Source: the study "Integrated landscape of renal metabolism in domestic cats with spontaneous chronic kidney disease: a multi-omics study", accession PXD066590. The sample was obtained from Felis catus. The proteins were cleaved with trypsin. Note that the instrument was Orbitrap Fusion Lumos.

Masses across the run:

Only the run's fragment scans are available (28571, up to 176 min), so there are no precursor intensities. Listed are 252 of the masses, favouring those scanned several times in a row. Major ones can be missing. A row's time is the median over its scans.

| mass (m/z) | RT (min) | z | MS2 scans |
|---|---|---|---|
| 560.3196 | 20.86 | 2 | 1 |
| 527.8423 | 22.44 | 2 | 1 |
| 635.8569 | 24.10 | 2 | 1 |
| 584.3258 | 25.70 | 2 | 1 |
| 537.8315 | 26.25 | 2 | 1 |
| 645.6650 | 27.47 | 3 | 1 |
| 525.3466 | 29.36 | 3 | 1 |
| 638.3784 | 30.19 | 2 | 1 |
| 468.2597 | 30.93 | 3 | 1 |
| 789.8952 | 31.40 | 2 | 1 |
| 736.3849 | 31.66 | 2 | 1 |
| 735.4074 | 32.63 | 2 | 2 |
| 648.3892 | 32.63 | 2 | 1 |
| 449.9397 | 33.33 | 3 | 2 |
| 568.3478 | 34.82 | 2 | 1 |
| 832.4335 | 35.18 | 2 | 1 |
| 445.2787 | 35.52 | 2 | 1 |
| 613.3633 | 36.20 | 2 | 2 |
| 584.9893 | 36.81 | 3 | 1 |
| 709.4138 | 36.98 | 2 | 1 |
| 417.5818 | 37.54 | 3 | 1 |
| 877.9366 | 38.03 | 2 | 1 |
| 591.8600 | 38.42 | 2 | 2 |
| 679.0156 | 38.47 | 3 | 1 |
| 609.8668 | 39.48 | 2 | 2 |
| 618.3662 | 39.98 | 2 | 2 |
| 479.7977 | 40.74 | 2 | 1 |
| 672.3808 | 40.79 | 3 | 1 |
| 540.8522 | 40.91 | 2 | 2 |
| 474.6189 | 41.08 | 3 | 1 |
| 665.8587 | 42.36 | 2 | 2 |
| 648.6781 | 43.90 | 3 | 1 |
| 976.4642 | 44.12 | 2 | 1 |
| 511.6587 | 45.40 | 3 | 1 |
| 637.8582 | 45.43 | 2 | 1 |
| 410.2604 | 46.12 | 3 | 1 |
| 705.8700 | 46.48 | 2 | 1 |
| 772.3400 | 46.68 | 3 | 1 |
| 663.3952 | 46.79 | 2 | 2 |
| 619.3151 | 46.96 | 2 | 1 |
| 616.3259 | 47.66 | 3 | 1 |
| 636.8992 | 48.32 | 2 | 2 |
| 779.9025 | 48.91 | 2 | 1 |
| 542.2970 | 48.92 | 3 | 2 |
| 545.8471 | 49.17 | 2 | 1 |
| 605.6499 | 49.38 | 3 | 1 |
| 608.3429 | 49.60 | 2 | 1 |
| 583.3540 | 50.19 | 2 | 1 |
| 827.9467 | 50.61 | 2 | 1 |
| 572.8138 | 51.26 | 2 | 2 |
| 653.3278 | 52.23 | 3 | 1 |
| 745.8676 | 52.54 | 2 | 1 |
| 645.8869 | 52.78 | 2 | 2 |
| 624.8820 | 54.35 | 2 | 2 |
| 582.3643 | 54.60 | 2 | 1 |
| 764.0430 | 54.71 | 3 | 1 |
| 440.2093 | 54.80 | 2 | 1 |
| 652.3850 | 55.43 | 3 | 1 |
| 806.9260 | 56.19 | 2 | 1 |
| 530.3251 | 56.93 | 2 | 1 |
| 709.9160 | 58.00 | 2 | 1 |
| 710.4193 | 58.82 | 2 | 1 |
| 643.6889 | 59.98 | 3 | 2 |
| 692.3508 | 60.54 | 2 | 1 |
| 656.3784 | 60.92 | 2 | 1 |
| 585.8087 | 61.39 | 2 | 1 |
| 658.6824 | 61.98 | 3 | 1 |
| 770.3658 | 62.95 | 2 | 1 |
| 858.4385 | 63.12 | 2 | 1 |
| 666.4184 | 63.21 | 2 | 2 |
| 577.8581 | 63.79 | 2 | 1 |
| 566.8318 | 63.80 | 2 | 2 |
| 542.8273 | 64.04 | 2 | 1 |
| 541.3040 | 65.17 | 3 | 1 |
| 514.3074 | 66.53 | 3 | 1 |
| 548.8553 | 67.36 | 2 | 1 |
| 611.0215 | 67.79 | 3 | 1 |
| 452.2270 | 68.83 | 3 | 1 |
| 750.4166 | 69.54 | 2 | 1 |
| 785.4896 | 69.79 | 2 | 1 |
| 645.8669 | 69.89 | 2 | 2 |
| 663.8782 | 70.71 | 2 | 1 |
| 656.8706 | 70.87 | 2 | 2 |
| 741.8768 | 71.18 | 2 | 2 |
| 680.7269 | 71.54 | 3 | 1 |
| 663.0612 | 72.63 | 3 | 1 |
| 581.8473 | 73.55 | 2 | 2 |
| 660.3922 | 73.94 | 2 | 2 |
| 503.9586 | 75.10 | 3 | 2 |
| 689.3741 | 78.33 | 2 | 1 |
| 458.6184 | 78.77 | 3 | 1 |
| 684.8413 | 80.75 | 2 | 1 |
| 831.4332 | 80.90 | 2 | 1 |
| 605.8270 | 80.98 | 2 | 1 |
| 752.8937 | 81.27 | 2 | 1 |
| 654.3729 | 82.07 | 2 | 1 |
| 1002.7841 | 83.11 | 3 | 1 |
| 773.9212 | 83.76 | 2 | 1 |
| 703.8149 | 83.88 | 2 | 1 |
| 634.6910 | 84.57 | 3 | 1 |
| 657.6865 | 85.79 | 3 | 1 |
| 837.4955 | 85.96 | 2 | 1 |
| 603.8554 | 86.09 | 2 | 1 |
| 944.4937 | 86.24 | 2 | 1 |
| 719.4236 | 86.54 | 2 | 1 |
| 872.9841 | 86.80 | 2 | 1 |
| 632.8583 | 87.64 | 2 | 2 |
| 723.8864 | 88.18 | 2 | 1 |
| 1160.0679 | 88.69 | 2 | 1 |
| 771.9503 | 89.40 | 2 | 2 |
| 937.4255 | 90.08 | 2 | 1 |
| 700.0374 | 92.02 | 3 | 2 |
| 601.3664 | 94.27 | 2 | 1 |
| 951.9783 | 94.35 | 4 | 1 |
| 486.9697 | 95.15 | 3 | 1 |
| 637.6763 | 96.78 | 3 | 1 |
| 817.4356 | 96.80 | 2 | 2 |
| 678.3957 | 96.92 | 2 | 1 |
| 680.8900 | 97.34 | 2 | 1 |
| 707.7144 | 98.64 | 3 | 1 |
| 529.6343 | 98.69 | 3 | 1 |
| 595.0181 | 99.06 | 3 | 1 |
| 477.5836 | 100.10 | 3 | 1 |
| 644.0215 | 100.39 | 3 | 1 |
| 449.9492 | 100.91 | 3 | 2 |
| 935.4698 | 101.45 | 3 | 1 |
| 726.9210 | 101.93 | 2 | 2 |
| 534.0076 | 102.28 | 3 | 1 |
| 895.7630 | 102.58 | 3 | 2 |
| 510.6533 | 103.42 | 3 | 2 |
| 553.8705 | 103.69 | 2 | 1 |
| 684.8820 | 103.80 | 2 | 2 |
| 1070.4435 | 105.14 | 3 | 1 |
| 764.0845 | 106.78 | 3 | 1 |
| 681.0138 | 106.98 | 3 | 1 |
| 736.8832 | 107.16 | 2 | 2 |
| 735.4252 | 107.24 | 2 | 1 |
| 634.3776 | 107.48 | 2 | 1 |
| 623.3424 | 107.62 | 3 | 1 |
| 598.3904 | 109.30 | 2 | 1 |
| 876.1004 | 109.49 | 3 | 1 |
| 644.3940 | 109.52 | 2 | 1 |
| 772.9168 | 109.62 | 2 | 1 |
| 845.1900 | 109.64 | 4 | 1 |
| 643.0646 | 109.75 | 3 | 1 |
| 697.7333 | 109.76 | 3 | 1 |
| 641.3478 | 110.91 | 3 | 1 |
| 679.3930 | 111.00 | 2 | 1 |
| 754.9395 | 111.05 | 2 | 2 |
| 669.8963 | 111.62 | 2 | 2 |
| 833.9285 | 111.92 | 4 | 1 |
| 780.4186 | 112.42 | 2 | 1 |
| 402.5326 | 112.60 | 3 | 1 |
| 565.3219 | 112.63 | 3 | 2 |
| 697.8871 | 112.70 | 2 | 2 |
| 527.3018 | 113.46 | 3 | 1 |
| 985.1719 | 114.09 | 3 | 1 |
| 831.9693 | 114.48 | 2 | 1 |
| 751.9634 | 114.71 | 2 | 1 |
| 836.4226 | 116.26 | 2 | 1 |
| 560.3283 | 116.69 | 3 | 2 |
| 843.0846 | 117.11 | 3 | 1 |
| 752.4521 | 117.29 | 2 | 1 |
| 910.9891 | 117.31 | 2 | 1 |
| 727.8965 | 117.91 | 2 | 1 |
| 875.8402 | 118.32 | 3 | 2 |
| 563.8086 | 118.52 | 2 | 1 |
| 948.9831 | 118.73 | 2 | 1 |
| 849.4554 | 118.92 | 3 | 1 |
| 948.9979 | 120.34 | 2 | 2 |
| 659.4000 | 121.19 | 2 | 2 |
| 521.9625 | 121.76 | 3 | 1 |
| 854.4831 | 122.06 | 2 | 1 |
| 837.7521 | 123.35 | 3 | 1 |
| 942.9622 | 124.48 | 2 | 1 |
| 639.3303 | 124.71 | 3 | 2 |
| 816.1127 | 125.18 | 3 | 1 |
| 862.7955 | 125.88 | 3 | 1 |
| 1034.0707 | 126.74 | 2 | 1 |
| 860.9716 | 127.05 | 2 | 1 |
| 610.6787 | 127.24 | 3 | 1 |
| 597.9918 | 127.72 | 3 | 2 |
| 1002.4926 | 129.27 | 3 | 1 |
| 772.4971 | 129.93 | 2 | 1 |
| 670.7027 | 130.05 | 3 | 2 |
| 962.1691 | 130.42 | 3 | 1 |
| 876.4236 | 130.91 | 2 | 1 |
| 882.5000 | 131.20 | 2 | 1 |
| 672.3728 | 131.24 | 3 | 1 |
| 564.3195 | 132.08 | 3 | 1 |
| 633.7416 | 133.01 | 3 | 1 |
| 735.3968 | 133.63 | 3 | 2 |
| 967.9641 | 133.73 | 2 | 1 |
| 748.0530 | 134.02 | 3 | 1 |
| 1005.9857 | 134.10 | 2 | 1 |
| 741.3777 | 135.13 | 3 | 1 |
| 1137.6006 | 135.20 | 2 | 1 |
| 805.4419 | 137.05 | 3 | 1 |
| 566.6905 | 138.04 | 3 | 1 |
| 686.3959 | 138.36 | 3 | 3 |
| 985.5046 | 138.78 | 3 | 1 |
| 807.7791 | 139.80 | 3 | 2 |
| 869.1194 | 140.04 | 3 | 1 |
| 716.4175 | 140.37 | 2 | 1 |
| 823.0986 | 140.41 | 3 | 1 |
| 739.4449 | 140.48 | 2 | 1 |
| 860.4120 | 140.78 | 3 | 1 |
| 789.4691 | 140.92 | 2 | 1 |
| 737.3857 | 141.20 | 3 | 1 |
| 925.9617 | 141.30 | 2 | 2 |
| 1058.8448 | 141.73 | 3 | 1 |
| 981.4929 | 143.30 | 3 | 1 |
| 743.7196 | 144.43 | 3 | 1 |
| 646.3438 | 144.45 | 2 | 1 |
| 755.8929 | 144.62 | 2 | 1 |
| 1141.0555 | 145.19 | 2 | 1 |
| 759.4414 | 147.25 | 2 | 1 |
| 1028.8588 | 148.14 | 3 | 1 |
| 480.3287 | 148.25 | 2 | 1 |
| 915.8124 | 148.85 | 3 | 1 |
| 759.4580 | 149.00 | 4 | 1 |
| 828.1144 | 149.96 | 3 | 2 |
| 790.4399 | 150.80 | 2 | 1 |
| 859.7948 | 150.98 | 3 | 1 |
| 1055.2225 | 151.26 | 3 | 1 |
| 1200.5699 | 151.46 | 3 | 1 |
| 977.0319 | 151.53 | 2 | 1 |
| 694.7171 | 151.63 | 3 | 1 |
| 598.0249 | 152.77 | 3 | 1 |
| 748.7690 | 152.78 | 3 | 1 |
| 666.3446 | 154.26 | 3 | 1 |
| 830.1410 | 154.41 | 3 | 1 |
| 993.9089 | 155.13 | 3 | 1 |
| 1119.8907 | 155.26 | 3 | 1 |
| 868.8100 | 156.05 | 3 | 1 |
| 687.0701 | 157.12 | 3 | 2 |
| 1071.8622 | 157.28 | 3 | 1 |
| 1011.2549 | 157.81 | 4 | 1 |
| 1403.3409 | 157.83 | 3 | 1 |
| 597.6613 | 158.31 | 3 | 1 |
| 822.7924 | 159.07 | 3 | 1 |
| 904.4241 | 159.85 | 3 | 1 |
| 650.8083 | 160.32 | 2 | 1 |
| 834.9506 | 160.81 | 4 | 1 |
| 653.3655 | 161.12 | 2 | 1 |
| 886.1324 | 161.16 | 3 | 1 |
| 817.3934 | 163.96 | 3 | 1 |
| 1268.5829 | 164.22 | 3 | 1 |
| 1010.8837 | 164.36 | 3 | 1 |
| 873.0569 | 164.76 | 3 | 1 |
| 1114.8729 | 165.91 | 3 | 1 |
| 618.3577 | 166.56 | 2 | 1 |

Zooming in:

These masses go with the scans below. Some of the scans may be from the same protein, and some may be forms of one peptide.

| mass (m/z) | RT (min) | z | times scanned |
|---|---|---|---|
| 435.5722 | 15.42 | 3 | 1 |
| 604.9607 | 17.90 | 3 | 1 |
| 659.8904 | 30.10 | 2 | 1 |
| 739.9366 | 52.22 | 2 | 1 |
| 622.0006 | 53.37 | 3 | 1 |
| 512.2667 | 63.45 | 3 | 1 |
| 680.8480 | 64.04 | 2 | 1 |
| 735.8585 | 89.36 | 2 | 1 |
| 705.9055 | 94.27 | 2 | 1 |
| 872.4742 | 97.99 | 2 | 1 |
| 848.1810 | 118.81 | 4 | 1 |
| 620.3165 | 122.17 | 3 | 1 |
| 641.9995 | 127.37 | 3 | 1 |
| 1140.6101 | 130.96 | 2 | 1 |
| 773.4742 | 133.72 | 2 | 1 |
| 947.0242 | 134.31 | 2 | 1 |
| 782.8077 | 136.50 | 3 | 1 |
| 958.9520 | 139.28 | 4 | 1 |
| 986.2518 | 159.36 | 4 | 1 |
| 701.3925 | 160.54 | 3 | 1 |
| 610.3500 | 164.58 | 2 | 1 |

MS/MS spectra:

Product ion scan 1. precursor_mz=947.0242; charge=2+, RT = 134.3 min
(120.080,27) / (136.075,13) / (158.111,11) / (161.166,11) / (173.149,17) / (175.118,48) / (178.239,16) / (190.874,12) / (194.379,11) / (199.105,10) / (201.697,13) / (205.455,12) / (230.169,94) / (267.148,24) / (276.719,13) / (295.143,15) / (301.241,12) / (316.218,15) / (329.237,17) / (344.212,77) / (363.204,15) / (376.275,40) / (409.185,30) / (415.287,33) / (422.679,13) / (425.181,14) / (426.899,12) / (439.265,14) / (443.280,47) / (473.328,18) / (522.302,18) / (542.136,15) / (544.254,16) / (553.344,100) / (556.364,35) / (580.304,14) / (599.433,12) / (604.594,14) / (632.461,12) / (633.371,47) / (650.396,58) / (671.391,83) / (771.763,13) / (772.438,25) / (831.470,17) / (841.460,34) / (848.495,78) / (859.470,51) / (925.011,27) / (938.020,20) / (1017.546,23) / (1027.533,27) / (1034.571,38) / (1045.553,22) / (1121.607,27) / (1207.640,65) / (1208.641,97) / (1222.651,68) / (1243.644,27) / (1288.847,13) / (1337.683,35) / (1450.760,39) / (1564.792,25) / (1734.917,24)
Proposed peptide: (+229.16)-NVLDTSWPTPPPALR
Estimated probability: 0.99
From: Myosin IC (MYO1C, A0ABI8ALD7)
Peak annotations: 553.344: y5+, 230.169: intact tag, 671.391: b4+, 848.495: y8+, 344.212: b1+, 1222.651: y11+, 650.396: y6+, 859.470: b6+, 175.118: y1+, 633.371: y6-NH3+, 443.280: b2+, 1450.760: y13+, 1034.571: y9+, 1337.683: y12+, 556.364: b3+, 841.460: b6-H2O+, 415.287: a2+, 1027.533: b7-H2O+, 1243.644: b9+, 1121.607: y10+, 772.438: b5+, 1017.546: y9-NH3+, 1045.553: b7+, 938.020: precursor-H2O++, 831.470: y8-NH3+, 363.204: internal-PPPA, 316.218: a1+, 439.265: y4-NH3+, 199.105: internal-PT

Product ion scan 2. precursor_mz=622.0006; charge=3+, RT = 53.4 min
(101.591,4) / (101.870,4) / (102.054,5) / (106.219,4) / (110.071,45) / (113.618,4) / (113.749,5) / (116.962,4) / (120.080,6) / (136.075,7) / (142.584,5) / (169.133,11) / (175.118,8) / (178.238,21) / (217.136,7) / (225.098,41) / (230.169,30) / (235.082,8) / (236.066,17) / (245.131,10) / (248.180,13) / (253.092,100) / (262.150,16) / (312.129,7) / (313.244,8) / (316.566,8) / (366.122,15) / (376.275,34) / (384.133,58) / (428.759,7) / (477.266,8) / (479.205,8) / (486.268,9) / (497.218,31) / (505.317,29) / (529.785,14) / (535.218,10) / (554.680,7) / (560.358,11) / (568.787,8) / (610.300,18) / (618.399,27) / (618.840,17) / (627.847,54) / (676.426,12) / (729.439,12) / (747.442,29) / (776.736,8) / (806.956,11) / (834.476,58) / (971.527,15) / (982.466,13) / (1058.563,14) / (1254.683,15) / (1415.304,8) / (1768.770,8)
Proposed peptide: DHMLIPVSHSELEK(+229.16)
Estimated probability: 0.99
From: Dimethylargininase (DDAH1, A0ABI7YPM5)
Peak annotations: 253.092: b2+, 384.133: b3+, 834.476: y5+, 627.847: y9++, 110.071: H immonium, 225.098: a2+, 376.275: y1+, 497.218: b4+, 230.169: intact tag, 747.442: y4+, 505.317: y2+, 618.399: y3+, 610.300: b5+, 618.840: y9-H2O++, 1254.683: y9+, 366.122: b3-H2O+, 971.527: y6+, 529.785: y7++, 1058.563: y7+, 729.439: y4-H2O+, 245.131: internal-ML, 486.268: y6++, 235.082: b2-H2O+, 477.266: y6-H2O++, 479.205: b4-H2O+, 312.129: internal-SHS, 217.136: internal-ML-CO, 102.054: E immonium

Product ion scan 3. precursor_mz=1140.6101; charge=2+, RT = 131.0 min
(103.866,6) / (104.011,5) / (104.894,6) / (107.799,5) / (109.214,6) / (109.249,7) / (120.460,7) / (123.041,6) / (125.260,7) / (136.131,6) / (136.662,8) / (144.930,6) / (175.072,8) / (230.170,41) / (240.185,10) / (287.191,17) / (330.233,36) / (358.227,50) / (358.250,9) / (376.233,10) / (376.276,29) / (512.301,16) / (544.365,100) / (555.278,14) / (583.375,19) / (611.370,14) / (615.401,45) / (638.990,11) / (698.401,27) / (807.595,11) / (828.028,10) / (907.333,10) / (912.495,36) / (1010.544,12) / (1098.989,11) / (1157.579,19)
Proposed peptide: (+229.16)-GAPGVSVDMNITYMAPAK(+229.16)
Estimated probability: 0.99
From: Thioesterase domain-containing protein (ACOT13, A0ABI7ZDU6)
Peak annotations: 544.365: y3+, 358.227: b2+, 615.401: y4+, 230.170: intact tag, 330.233: a2+, 912.495: b8+, 376.276: y1+, 698.401: b6+, 1157.579: b10+, 583.375: a5+, 287.191: b1+, 512.301: b4+, 555.278: internal-PGVSVD, 611.370: b5+, 1010.544: y7+

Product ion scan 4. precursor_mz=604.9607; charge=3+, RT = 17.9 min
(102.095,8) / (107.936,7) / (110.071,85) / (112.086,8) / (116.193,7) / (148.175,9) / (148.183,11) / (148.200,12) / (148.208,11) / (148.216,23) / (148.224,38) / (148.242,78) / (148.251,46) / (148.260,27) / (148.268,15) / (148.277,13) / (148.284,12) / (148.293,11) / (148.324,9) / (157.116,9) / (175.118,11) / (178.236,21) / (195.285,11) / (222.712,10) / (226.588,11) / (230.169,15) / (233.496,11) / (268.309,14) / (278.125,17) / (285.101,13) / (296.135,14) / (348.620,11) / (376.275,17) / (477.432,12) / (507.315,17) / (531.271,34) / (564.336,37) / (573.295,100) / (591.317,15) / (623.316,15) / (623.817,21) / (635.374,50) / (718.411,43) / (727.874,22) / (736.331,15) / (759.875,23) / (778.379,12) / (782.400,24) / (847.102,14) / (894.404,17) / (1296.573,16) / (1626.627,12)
Proposed peptide: SAHGTNPASAHM(+15.99)AGMK(+229.16)
Estimated probability: 0.99
From: Glycine cleavage system P protein (GLDC, A0ABI7X759)
Peak annotations: 110.071: H immonium, 635.374: y4+, 718.411: y5-CH4SO+, 564.336: y3+, 623.817: y10++ iso1, 376.275: y1+, 278.125: b3-H2O+, 507.315: y2+, 894.404: b10+, 591.317: y10-CH4SO++, 230.169: intact tag, 736.331: b8+, 623.316: y10++, 296.135: b3+

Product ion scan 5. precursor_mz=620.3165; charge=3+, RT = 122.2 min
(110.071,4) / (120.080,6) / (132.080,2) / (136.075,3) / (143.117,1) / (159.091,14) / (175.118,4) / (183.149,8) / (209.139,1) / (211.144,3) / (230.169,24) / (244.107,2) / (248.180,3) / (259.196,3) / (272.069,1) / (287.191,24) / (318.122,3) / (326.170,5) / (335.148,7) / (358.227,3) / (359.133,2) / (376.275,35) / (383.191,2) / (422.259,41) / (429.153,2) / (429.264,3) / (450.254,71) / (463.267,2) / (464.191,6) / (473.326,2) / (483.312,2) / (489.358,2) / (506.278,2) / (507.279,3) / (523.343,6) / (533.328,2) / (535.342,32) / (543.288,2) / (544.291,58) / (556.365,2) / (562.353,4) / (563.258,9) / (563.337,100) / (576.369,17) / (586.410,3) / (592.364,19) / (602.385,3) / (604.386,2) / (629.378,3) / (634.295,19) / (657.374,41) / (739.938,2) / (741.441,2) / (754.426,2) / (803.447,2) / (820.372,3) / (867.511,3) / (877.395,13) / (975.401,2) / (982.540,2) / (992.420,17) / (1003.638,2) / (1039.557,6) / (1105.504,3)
Proposed peptide: (+229.16)-QADIPIN(+0.98)GWAVEC(+57.02)R
Estimated probability: 0.99
From: Propionyl-CoA carboxylase alpha chain, mitochondrial (PCCA, A0ABI7WMA6)
Peak annotations: 544.291: b3+, 657.374: b4+, 230.169: intact tag, 634.295: y5+, 992.420: y8+, 159.091: W immonium, 877.395: y7+, 563.258: y4+, 335.148: y2+, 464.191: y3+, 1039.557: b8+, 326.170: internal-DIP, 175.118: y1+, 318.122: y2-NH3+, 429.264: b2+, 820.372: y6+, 1105.504: y9+, 629.378: a4+, 358.227: b1+, 867.511: b6+, 754.426: b5+, 982.540: b7+, 359.133: internal-N(+0.98)GW, 975.401: y8-NH3+, 383.191: internal-PIN(+0.98)G

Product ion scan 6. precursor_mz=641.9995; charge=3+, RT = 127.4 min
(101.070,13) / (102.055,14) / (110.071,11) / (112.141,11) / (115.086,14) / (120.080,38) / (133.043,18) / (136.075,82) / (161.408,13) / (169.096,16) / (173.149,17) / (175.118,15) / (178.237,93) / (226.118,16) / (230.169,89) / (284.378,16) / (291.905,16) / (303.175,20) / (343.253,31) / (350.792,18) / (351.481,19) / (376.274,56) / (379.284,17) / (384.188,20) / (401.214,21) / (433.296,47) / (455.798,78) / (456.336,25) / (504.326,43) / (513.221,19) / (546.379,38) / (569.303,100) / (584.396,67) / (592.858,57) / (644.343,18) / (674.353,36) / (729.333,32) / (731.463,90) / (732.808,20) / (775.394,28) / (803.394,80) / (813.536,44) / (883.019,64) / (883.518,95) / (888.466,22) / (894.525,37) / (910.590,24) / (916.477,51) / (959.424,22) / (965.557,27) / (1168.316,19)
Proposed peptide: (+229.16)-LLQFYAETC(+57.02)PAPER
Estimated probability: 0.99
From: Myosin IC (MYO1C, A0ABI8ALD7)
Peak annotations: 569.303: y5+, 731.463: b4+, 230.169: intact tag, 136.075: Y immonium, 584.396: b3+, 120.080: F immonium, 894.525: b5+, 729.333: y6+, 343.253: b1+, 965.557: b6+, 456.336: b2+, 959.424: y8+, 401.214: y3+, 384.188: y3-NH3+, 133.043: C(cam) immonium, 175.118: y1+, 102.055: E immonium, 101.070: Q immonium

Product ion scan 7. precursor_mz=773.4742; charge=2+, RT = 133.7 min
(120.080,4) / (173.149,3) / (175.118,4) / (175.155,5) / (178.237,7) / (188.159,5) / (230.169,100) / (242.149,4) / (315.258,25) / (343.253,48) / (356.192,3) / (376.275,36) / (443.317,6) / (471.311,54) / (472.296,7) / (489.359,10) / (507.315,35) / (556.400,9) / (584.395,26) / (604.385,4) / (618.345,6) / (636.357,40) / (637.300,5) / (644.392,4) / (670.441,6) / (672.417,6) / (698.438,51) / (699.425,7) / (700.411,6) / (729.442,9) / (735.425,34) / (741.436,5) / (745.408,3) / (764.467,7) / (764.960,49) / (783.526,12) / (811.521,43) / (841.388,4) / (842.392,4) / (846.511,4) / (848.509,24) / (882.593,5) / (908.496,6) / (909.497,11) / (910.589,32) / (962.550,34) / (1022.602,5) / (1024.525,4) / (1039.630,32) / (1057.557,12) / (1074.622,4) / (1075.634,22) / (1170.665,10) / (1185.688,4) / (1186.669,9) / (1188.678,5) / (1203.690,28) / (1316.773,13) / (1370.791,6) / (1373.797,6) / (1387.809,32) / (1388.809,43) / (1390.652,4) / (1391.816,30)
Proposed peptide: (+229.16)-LQLNLVEMK(+229.16)
Estimated probability: 0.99
From: Dimethylargininase (DDAH1, A0ABI7YPM5)
Peak annotations: 230.169: intact tag, 471.311: b2+, 698.438: b4+, 764.960: precursor-NH3++, 343.253: b1+, 811.521: b5+, 636.357: y3+, 376.275: y1+, 507.315: y2+, 735.425: y4+, 962.550: y6+, 1039.630: b7+, 910.589: b6+, 1203.690: y8+, 584.395: b3+, 315.258: a1+, 848.509: y5+, 1075.634: y7+, 783.526: a5+, 1170.665: b8+, 1186.669: y8-NH3+, 556.400: a3+, 764.467: precursor-H2O++, 443.317: a2+, 618.345: y3-H2O+, 670.441: a4+, 1022.602: b7-NH3+, 882.593: a6+, 1185.688: y8-H2O+, 242.149: internal-QL, 356.192: internal-QLN

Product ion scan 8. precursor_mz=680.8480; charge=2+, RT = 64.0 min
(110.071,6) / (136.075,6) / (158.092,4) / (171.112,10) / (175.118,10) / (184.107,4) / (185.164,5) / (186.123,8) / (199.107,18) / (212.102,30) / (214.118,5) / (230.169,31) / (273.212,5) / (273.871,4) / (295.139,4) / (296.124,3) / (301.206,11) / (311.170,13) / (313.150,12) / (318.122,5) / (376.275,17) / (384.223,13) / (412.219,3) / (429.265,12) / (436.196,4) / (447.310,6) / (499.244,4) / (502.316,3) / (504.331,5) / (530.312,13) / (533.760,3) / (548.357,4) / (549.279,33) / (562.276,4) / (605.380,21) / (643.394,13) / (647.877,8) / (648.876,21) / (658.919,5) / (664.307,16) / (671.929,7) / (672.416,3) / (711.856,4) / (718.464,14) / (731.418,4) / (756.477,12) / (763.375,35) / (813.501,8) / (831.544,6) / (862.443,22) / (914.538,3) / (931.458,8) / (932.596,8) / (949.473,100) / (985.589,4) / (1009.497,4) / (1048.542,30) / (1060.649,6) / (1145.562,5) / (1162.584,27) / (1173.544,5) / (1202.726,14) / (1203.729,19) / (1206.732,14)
Proposed peptide: not identified

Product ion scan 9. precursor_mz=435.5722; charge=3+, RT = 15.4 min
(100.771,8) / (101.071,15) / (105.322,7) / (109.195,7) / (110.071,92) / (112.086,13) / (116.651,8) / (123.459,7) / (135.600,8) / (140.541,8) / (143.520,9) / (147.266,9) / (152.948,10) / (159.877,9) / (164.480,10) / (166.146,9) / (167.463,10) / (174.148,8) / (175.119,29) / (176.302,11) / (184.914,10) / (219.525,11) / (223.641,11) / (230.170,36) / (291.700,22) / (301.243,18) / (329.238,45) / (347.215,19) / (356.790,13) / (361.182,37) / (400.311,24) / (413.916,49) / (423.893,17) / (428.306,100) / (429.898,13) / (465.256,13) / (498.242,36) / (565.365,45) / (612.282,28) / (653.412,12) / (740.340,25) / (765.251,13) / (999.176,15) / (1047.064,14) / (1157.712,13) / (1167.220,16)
Proposed peptide: (+229.16)-VVHQNHGER
Estimated probability: 0.99
From: Myosin IC (MYO1C, A0ABI8ALD7)
Peak annotations: 428.306: b2+, 110.071: H immonium, 565.365: b3+, 329.238: b1+, 361.182: y3+, 230.170: intact tag, 498.242: y4+, 175.119: y1+, 612.282: y5+, 740.340: y6+, 400.311: a2+, 347.215: b4++, 301.243: a1+, 101.071: Q immonium, 112.086: R-NH3 immonium, 429.898: precursor-NH3+++

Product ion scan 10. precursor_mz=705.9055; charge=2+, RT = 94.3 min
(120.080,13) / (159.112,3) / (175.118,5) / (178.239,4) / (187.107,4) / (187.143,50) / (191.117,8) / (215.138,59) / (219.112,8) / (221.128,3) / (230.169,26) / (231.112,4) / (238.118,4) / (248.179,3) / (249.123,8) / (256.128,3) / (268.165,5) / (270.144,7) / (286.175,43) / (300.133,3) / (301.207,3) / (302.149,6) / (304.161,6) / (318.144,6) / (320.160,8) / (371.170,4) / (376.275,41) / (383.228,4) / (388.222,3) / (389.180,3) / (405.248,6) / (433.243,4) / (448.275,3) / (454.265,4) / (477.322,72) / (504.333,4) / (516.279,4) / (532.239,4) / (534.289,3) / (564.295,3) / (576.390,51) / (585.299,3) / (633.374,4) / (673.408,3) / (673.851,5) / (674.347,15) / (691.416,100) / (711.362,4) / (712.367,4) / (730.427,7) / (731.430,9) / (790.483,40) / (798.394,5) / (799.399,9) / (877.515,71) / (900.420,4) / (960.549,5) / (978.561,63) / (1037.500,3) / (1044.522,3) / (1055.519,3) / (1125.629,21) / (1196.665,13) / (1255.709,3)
Proposed peptide: TLAFTSVDVTK(+229.16)
Estimated probability: 0.99
From: Thioesterase domain-containing protein (ACOT13, A0ABI7ZDU6)
Peak annotations: 691.416: y4+, 477.322: y2+, 877.515: y6+, 978.561: y7+, 215.138: b2+, 576.390: y3+, 187.143: a2+, 286.175: b3+, 376.275: y1+, 790.483: y5+, 230.169: intact tag, 1125.629: y8+, 120.080: F immonium, 1196.665: y9+, 249.123: internal-FT, 219.112: internal-AF, 320.160: internal-AFT, 191.117: internal-AF-CO, 405.248: a4+, 302.149: internal-AFT-H2O, 960.549: y7-H2O+, 268.165: b3-H2O+, 231.112: internal-FT-H2O, 433.243: b4+, 516.279: b5-H2O+, 187.107: internal-SV, 534.289: b5+, 159.112: internal-SV-CO, 673.408: y4-H2O+, 221.128: internal-FT-CO

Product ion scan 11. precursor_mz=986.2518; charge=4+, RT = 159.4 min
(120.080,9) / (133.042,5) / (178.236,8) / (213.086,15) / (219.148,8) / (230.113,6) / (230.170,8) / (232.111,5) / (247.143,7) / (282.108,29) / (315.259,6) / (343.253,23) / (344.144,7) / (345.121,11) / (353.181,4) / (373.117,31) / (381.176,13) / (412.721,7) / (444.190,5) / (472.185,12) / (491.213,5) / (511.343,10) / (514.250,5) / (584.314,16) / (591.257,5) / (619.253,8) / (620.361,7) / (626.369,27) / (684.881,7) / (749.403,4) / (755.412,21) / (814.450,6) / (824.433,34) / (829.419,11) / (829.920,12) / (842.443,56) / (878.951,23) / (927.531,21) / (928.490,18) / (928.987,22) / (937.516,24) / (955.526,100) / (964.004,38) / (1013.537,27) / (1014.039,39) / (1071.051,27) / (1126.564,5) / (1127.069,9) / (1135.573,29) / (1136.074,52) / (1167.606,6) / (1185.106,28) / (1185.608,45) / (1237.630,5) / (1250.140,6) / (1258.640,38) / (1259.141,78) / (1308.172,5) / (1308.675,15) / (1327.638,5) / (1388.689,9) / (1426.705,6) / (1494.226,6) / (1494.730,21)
Proposed peptide: (+229.16)-LPADESLPDC(+57.02)VFVEDVAVVC(+57.02)EETALITRPGAPSR
Estimated probability: 0.99
From: Dimethylargininase (DDAH1, A0ABI7YPM5)
Peak annotations: 955.526: b7+, 1259.141: y23++ iso1, 842.443: b6+, 1136.074: y21++ iso1, 1185.608: y22++ iso1, 1014.039: y19++ iso1, 964.004: y18++, 1258.640: y23++, 824.433: b6-H2O+, 373.117: internal-PDC(+57.02), 1135.573: y21++, 1185.106: y22++, 1071.051: y20++, 626.369: b4+, 1013.537: y19++, 937.516: b7-H2O+, 343.253: b1+, 878.951: y16++, 928.987: y17++ iso1, 755.412: b5+, 1494.730: y27++ iso1, 927.531: a7+, 928.490: y17++, 584.314: y6+, 213.086: internal-PD, 1308.675: y24++ iso1, 829.920: y15++ iso1, 472.185: internal-PDC(+57.02)V, 829.419: y15++, 511.343: b3+, 1127.069: y21-NH3++, 120.080: F immonium, 230.170: intact tag, 219.148: internal-VF-CO, 619.253: internal-PDC(+57.02)VF, 684.881: y13++, 344.144: internal-VED, 412.721: y8-NH3++, 620.361: y12++, 247.143: internal-VF, 1167.606: b9+, 1494.226: y27++, 1426.705: b11+, 315.259: a1+, 814.450: a6+, 1327.638: b10+, 491.213: internal-FVED, 133.042: C(cam) immonium, 1308.172: y24++, 1126.564: y21-H2O++, 749.403: y14++

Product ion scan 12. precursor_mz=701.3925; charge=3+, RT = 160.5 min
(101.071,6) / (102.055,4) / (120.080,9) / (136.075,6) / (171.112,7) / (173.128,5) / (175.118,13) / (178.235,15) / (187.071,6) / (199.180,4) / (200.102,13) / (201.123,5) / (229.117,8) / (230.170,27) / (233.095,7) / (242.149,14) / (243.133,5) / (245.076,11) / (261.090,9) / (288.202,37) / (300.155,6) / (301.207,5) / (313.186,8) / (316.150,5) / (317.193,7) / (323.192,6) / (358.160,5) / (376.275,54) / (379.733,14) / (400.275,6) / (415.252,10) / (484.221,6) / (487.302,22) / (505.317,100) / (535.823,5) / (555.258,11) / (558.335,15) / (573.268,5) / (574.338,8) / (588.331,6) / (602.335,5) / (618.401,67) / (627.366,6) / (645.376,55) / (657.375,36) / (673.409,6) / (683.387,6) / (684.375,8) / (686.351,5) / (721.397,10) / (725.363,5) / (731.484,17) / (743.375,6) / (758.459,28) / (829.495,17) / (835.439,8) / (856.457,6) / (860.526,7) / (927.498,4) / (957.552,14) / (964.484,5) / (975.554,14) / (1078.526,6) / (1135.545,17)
Proposed peptide: EMLQALGLASIDELIEK(+229.16)
Estimated probability: 0.99
From: Glycine cleavage system P protein (GLDC, A0ABI7X759)
Peak annotations: 505.317: y2+, 618.401: y3+, 376.275: y1+, 230.170: intact tag, 487.302: y2-H2O+, 731.484: y4+, 975.554: y6+, 957.552: y6-H2O+, 242.149: internal-LQ, 200.102: internal-QA, 555.258: b5-H2O+, 245.076: internal-DE, 261.090: b2+, 313.186: internal-LQA, 229.117: internal-ID, 171.112: internal-LG, 233.095: a2+, 860.526: y5+, 743.375: b7+, 101.071: Q immonium, 484.221: b4-H2O+, 856.457: b8+, 573.268: b5+, 173.128: internal-SI-CO, 686.351: b6+, 201.123: internal-SI, 243.133: internal-EL, 358.160: internal-IDE, 316.150: internal-SID, 725.363: b7-H2O+, 102.055: a1+, 927.498: b9+

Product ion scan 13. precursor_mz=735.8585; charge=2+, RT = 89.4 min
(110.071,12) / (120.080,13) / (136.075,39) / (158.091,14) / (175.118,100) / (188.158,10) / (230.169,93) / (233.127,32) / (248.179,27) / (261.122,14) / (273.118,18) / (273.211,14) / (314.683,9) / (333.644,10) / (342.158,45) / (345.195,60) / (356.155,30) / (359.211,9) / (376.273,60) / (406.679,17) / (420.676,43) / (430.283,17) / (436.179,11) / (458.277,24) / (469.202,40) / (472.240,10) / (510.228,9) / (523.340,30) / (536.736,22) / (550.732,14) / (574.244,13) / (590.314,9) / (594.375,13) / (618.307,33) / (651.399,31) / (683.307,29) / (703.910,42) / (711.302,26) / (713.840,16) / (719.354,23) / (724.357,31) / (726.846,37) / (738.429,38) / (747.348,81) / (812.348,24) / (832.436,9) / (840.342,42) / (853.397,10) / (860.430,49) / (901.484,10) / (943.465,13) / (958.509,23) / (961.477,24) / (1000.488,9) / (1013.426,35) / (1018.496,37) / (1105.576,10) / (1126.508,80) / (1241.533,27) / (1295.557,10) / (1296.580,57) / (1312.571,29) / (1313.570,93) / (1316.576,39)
Proposed peptide: (+229.16)-DLC(+57.02)ELTGYDR
Estimated probability: 0.99
From: Glycine cleavage system P protein (GLDC, A0ABI7X759)
Peak annotations: 175.118: y1+, 230.169: intact tag, 747.348: b4+, 1126.508: y9+, 345.195: b1+, 1296.580: b9+, 860.430: b5+, 136.075: Y immonium, 1018.496: b7+, 726.846: precursor-H2O++, 1013.426: y8+, 618.307: b3+, 724.357: y6+, 961.477: b6+, 458.277: b2+, 719.354: a4+, 273.118: y2-NH3+, 430.283: a2+, 158.091: y1-NH3+, 943.465: b6-H2O+, 436.179: y3-NH3+, 853.397: y7+, 832.436: a5+, 590.314: a3+, 1000.488: b7-H2O+, 510.228: y4+

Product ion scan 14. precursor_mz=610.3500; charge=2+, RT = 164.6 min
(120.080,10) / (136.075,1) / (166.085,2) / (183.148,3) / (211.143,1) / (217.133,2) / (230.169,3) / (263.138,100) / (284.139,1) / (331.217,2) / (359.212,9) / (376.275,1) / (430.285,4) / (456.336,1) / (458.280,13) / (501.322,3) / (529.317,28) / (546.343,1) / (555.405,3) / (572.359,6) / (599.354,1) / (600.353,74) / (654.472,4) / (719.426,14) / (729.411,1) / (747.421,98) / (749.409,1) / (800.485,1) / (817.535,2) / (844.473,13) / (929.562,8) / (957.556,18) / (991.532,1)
Proposed peptide: (+229.16)-EVAAFPLPF
Estimated probability: 0.99
From: Glycine cleavage system P protein (GLDC, A0ABI7X759)
Peak annotations: 263.138: y2+, 747.421: b5+, 600.353: b4+, 529.317: b3+, 957.556: b7+, 719.426: a5+, 458.280: b2+, 844.473: b6+, 120.080: F immonium, 359.212: b1+, 929.562: a7+, 572.359: a4+, 430.285: a2+, 183.148: internal-PL-CO, 230.169: intact tag, 501.322: a3+, 331.217: a1+, 166.085: y1+, 211.143: internal-PL, 729.411: b5-H2O+

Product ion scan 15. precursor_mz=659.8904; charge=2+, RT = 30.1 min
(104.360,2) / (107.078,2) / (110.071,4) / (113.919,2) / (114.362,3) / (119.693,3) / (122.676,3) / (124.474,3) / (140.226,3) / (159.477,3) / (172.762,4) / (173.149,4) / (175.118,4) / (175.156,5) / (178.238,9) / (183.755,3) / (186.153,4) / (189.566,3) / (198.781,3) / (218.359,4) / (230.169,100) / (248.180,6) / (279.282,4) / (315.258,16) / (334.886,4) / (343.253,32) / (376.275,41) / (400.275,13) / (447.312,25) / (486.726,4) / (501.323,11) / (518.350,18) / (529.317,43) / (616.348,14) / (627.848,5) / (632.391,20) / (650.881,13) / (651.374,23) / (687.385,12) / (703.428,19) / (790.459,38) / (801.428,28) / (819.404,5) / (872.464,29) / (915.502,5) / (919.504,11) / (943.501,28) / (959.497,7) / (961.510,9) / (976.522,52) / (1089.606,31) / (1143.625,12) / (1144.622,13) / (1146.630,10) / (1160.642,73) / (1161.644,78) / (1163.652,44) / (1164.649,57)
Proposed peptide: (+229.16)-LGESANAAK(+229.16)
Estimated probability: 0.99
From: Sidoreflexin (SFXN1, A0ABI7ZQY0)
Peak annotations: 230.169: intact tag, 976.522: y8+, 529.317: b3+, 376.275: y1+, 790.459: y6+, 343.253: b1+, 872.464: b7+, 943.501: b8+, 801.428: b6+, 447.312: y2+, 651.374: precursor-NH3++, 632.391: y4+, 703.428: y5+, 518.350: y3+, 315.258: a1+, 616.348: b4+, 400.275: b2+, 650.881: precursor-H2O++, 687.385: b5+, 501.323: a3+, 919.504: y7+, 959.497: y8-NH3+, 915.502: a8+

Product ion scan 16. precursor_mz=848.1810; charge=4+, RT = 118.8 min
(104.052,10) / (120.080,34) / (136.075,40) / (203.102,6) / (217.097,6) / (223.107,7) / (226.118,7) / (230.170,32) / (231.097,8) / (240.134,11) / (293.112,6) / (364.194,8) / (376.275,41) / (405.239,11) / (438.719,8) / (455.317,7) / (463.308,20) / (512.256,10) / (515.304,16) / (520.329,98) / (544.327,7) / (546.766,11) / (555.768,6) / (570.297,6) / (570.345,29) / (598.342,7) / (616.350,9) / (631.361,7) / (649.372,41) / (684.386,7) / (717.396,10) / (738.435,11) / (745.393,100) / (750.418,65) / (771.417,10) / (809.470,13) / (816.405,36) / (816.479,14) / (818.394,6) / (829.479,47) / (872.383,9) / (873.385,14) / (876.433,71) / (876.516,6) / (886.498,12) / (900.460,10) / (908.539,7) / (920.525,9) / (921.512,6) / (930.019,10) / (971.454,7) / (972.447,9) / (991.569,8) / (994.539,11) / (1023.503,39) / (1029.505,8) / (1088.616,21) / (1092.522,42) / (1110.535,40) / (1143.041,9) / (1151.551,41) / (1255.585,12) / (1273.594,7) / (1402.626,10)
Proposed peptide: (+229.16)-GEVTEMFSYEESNPK(+229.16)DPAAVTEGSK(+229.16)
Estimated probability: 0.99
From: Histocompatibility minor 13 (HM13, A0ABI8AL70)
Peak annotations: 745.393: b5+, 520.329: y3+, 876.433: b6+, 750.418: y5+, 829.479: y12++, 1092.522: b8-H2O+, 649.372: y4+, 376.275: y1+, 1151.551: b16++, 136.075: Y immonium, 1110.535: b8+, 1023.503: b7+, 120.080: F immonium, 230.170: intact tag, 570.345: internal-PK(+229.16)D, 1088.616: y9+, 463.308: y2+, 515.304: b3+, 809.470: internal-PK(+229.16)DPAA, 886.498: y13++, 1255.585: b9-H2O+, 738.435: internal-PK(+229.16)DPA, 240.134: internal-PAA, 994.539: y15++, 717.396: a5+, 104.052: M immonium, 930.019: y14++, 616.350: b4+, 920.525: y7+, 1143.041: b16-NH3++, 231.097: internal-TE, 991.569: y8+, 1273.594: b9+, 684.386: internal-NPK(+229.16)D, 455.317: internal-PK(+229.16), 598.342: b4-H2O+, 631.361: y4-H2O+, 921.512: y14-NH3++, 203.102: internal-TE-CO, 293.112: internal-YE

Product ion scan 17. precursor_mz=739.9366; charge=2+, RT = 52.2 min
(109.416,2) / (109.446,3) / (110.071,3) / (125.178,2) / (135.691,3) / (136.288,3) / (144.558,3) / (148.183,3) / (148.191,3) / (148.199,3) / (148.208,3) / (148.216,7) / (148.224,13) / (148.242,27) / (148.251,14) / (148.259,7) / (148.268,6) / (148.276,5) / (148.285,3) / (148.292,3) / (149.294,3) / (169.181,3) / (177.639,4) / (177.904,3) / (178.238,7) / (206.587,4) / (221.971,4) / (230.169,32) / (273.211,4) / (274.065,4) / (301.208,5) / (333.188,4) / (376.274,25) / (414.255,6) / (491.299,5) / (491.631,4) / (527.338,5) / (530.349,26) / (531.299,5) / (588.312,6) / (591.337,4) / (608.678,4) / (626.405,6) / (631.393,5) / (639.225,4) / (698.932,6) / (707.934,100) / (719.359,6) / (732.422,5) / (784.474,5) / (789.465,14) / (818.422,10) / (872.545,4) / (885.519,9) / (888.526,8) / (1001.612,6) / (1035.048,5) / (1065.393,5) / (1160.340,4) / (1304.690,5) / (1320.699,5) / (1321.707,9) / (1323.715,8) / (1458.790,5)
Proposed peptide: (+229.16)-M(+15.99)TLVSATPGK(+229.16)
Estimated probability: 0.99
From: Thioesterase domain-containing protein (ACOT13, A0ABI7ZDU6)
Peak annotations: 707.934: precursor-CH4SO++, 230.169: intact tag, 530.349: y3+, 376.274: y1+, 789.465: y6+, 885.519: b7-CH4SO+, 888.526: y7+, 1001.612: y8+, 626.405: b4-CH4SO+, 414.255: b2-CH4SO+, 527.338: b3-CH4SO+, 631.393: y4+, 784.474: b6-CH4SO+, 591.337: b3+

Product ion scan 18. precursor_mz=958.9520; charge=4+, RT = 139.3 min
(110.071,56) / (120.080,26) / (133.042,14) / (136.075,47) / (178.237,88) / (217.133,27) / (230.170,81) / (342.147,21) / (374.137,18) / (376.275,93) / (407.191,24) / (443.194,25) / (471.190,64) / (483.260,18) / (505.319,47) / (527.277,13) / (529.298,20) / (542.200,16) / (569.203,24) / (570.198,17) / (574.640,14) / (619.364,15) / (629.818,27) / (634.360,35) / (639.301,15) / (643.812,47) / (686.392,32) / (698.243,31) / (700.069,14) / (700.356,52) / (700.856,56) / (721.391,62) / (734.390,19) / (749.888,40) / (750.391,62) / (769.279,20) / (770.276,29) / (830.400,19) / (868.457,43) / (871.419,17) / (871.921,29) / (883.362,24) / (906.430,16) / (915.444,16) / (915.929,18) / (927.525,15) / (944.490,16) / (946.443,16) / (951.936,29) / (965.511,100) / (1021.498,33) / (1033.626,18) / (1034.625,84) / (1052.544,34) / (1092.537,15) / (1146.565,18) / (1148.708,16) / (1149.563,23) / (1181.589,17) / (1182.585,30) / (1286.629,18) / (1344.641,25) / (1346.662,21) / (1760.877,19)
Proposed peptide: (+229.16)-IDDIYGDQHLVC(+57.02)TC(+57.02)PPM(+15.99)EVYESPFSEEK(+229.16)
Estimated probability: 0.99
From: Glycine cleavage system P protein (GLDC, A0ABI7X759)
Peak annotations: 965.511: y6+, 376.275: y1+, 230.170: intact tag, 471.190: internal-PPM(+15.99)E, 750.391: b11++ iso1, 721.391: y4+, 700.856: b10++ iso1, 110.071: H immonium, 700.356: b10++, 505.319: y2+, 643.812: b9++, 136.075: Y immonium, 868.457: y5+, 749.888: b11++, 634.360: y3+, 1052.544: y7+, 1021.498: b7+, 686.392: b4+, 951.936: b14-NH3++, 871.921: b13-NH3++, 120.080: F immonium, 1344.641: y9+, 1149.563: b8+, 342.147: internal-PPM(+15.99), 483.260: y6++, 1286.629: b9+, 374.137: internal-PM(+15.99)E, 1181.589: y8+, 871.419: b13-H2O++, 133.042: C(cam) immonium

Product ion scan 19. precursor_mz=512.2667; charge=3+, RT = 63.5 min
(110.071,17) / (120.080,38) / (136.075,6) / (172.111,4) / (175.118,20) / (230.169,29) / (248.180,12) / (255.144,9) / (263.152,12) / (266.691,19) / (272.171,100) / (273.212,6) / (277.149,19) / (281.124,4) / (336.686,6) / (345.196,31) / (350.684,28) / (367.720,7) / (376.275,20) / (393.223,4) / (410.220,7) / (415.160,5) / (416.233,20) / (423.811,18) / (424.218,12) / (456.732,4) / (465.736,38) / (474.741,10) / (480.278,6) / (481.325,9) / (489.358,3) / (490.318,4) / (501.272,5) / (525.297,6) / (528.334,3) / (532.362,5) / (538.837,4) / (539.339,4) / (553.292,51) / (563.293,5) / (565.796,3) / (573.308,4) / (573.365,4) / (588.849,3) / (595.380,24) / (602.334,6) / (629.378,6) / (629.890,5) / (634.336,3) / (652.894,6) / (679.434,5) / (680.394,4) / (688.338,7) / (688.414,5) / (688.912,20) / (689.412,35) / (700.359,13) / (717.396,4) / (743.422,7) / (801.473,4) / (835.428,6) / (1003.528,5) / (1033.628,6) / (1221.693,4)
Proposed peptide: (+229.16)-AN(+0.98)HFFTVTDPR
Estimated probability: 0.95
From: Sidoreflexin (SFXN1, A0ABI7ZQY0)
Peak annotations: 272.171: y2+, 553.292: b3+, 120.080: F immonium, 465.736: b6-H2O++, 230.169: intact tag, 350.684: b4++, 175.118: y1+, 416.233: b2+, 277.149: b3++, 110.071: H immonium, 700.359: b4+, 424.218: b5++, 474.741: b6++, 255.144: y2-NH3+, 525.297: a3+, 835.428: y7+, 273.212: a1+, 565.796: b8-H2O++

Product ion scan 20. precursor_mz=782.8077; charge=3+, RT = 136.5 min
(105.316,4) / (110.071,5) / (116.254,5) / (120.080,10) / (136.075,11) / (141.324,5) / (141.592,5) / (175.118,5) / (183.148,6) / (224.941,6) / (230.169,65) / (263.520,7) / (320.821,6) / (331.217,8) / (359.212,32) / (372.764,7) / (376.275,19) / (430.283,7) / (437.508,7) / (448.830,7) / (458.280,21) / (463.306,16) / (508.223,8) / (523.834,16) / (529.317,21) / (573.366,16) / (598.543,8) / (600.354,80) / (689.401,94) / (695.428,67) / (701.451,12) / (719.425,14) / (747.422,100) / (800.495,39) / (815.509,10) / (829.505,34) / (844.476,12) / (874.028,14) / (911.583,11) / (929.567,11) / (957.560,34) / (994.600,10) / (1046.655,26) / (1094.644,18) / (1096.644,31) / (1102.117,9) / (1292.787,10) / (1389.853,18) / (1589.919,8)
Compared with scan 14, the neutral mass is about 1126.72 Da heavier. Recurring here: that scan's b1+, b2+, b3+, b4+, b5+, b6+ and b7+. Moved by the same mass: scan 14's y1+ to 1292.787 (y7+ here), y2+ to 1389.853 (y8+ here).
Proposed peptide: (+229.16)-EVAAFPLPFVK(+229.16)PESK(+229.16)
Estimated probability: 0.99
From: Glycine cleavage system P protein (GLDC, A0ABI7X759)
Peak annotations: 747.422: b5+, 689.401: y4+, 600.354: b4+, 695.428: y8++, 230.169: intact tag, 800.495: y10++, 829.505: b11++, 957.560: b7+, 359.212: b1+, 1046.655: y5+, 458.280: b2+, 529.317: b3+, 376.275: y1+, 1389.853: y8+, 463.306: y2+, 523.834: y5++, 573.366: y6++, 719.425: a5+, 874.028: y11++, 701.451: internal-PFVK(+229.16), 844.476: b6+, 911.583: internal-PLPFVK(+229.16), 929.567: a7+, 120.080: F immonium, 994.600: y14++, 1292.787: y7+, 331.217: a1+, 430.283: a2+

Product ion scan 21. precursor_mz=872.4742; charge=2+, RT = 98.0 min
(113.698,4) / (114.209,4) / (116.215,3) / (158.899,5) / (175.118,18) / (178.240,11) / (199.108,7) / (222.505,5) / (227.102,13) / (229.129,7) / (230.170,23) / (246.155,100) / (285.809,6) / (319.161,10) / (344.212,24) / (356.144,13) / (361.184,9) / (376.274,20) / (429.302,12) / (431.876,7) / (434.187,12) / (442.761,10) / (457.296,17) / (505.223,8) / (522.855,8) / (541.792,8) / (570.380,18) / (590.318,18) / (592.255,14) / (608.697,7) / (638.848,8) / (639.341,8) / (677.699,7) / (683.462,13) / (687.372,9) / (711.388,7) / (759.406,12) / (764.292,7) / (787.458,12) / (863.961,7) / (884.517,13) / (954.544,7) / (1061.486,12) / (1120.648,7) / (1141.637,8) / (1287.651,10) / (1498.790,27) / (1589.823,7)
Proposed peptide: (+229.16)-NILLSNEQLEN(+0.98)AR
Estimated probability: 0.99
From: Sidoreflexin (SFXN1, A0ABI7ZQY0)
Peak annotations: 246.155: y2+, 1498.790: b11+, 344.212: b1+, 230.170: intact tag, 570.380: b3+, 175.118: y1+, 457.296: b2+, 683.462: b4+, 429.302: a2+, 1061.486: y9+, 1287.651: y11+, 361.184: y3+, 1141.637: b8+, 863.961: precursor-NH3++, 229.129: y2-NH3+

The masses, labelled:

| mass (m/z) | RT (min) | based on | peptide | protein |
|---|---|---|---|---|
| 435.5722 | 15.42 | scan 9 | (+229.16)-VVHQNHGER | MYO1C |
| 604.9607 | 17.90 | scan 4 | SAHGTNPASAHM(+15.99)AGMK(+229.16) | GLDC |
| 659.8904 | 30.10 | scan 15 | (+229.16)-LGESANAAK(+229.16) | SFXN1 |
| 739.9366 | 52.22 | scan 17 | (+229.16)-M(+15.99)TLVSATPGK(+229.16) | ACOT13 |
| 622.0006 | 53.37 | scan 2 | DHMLIPVSHSELEK(+229.16) | DDAH1 |
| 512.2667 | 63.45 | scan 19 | (+229.16)-AN(+0.98)HFFTVTDPR | SFXN1 |
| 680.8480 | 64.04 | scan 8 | unlabelled | - |
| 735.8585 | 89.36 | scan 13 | (+229.16)-DLC(+57.02)ELTGYDR | GLDC |
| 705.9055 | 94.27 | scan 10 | TLAFTSVDVTK(+229.16) | ACOT13 |
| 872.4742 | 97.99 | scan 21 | (+229.16)-NILLSNEQLEN(+0.98)AR | SFXN1 |
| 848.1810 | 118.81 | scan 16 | (+229.16)-GEVTEMFSYEESNPK(+229.16)DPAAVTEGSK(+229.16) | HM13 |
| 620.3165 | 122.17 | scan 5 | (+229.16)-QADIPIN(+0.98)GWAVEC(+57.02)R | PCCA |
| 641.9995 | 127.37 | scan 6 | (+229.16)-LLQFYAETC(+57.02)PAPER | MYO1C |
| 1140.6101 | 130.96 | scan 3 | (+229.16)-GAPGVSVDMNITYMAPAK(+229.16) | ACOT13 |
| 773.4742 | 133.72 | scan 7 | (+229.16)-LQLNLVEMK(+229.16) | DDAH1 |
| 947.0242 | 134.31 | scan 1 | (+229.16)-NVLDTSWPTPPPALR | MYO1C |
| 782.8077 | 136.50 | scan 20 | (+229.16)-EVAAFPLPFVK(+229.16)PESK(+229.16) | GLDC |
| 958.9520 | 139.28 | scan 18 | (+229.16)-IDDIYGDQHLVC(+57.02)TC(+57.02)PPM(+15.99)EVYESPFSEEK(+229.16) | GLDC |
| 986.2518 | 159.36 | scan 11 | (+229.16)-LPADESLPDC(+57.02)VFVEDVAVVC(+57.02)EETALITRPGAPSR | DDAH1 |
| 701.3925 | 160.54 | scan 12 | EMLQALGLASIDELIEK(+229.16) | GLDC |
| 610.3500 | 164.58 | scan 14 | (+229.16)-EVAAFPLPF | GLDC |

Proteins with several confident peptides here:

- Scans 1, 6 and 9: 3 peptides of Myosin IC (MYO1C, A0ABI8ALD7). These scans cover residues 134-147, 208-216 and 835-849 of its 1071 residues.
- Scans 2, 7 and 11: 3 peptides of Dimethylargininase (DDAH1, A0ABI7YPM5). These scans cover residues 65-98, 112-120 and 254-267 of its 374 residues.
- Scans 3, 10 and 17: 3 peptides of Thioesterase domain-containing protein (ACOT13, A0ABI7ZDU6). These scans cover residues 28-37, 78-95 and 112-122 of its 145 residues.
- Scans 4, 12, 13, 14, 18 and 20: 6 peptides of Glycine cleavage system P protein (GLDC, A0ABI7X759). These scans cover residues 76-92, 600-609, 648-663, 966-980 and 988-1015 of its 1019 residues.
- Scans 15, 19 and 21: 3 peptides of Sidoreflexin (SFXN1, A0ABI7ZQY0). These scans cover residues 40-63 and 230-238 of its 337 residues.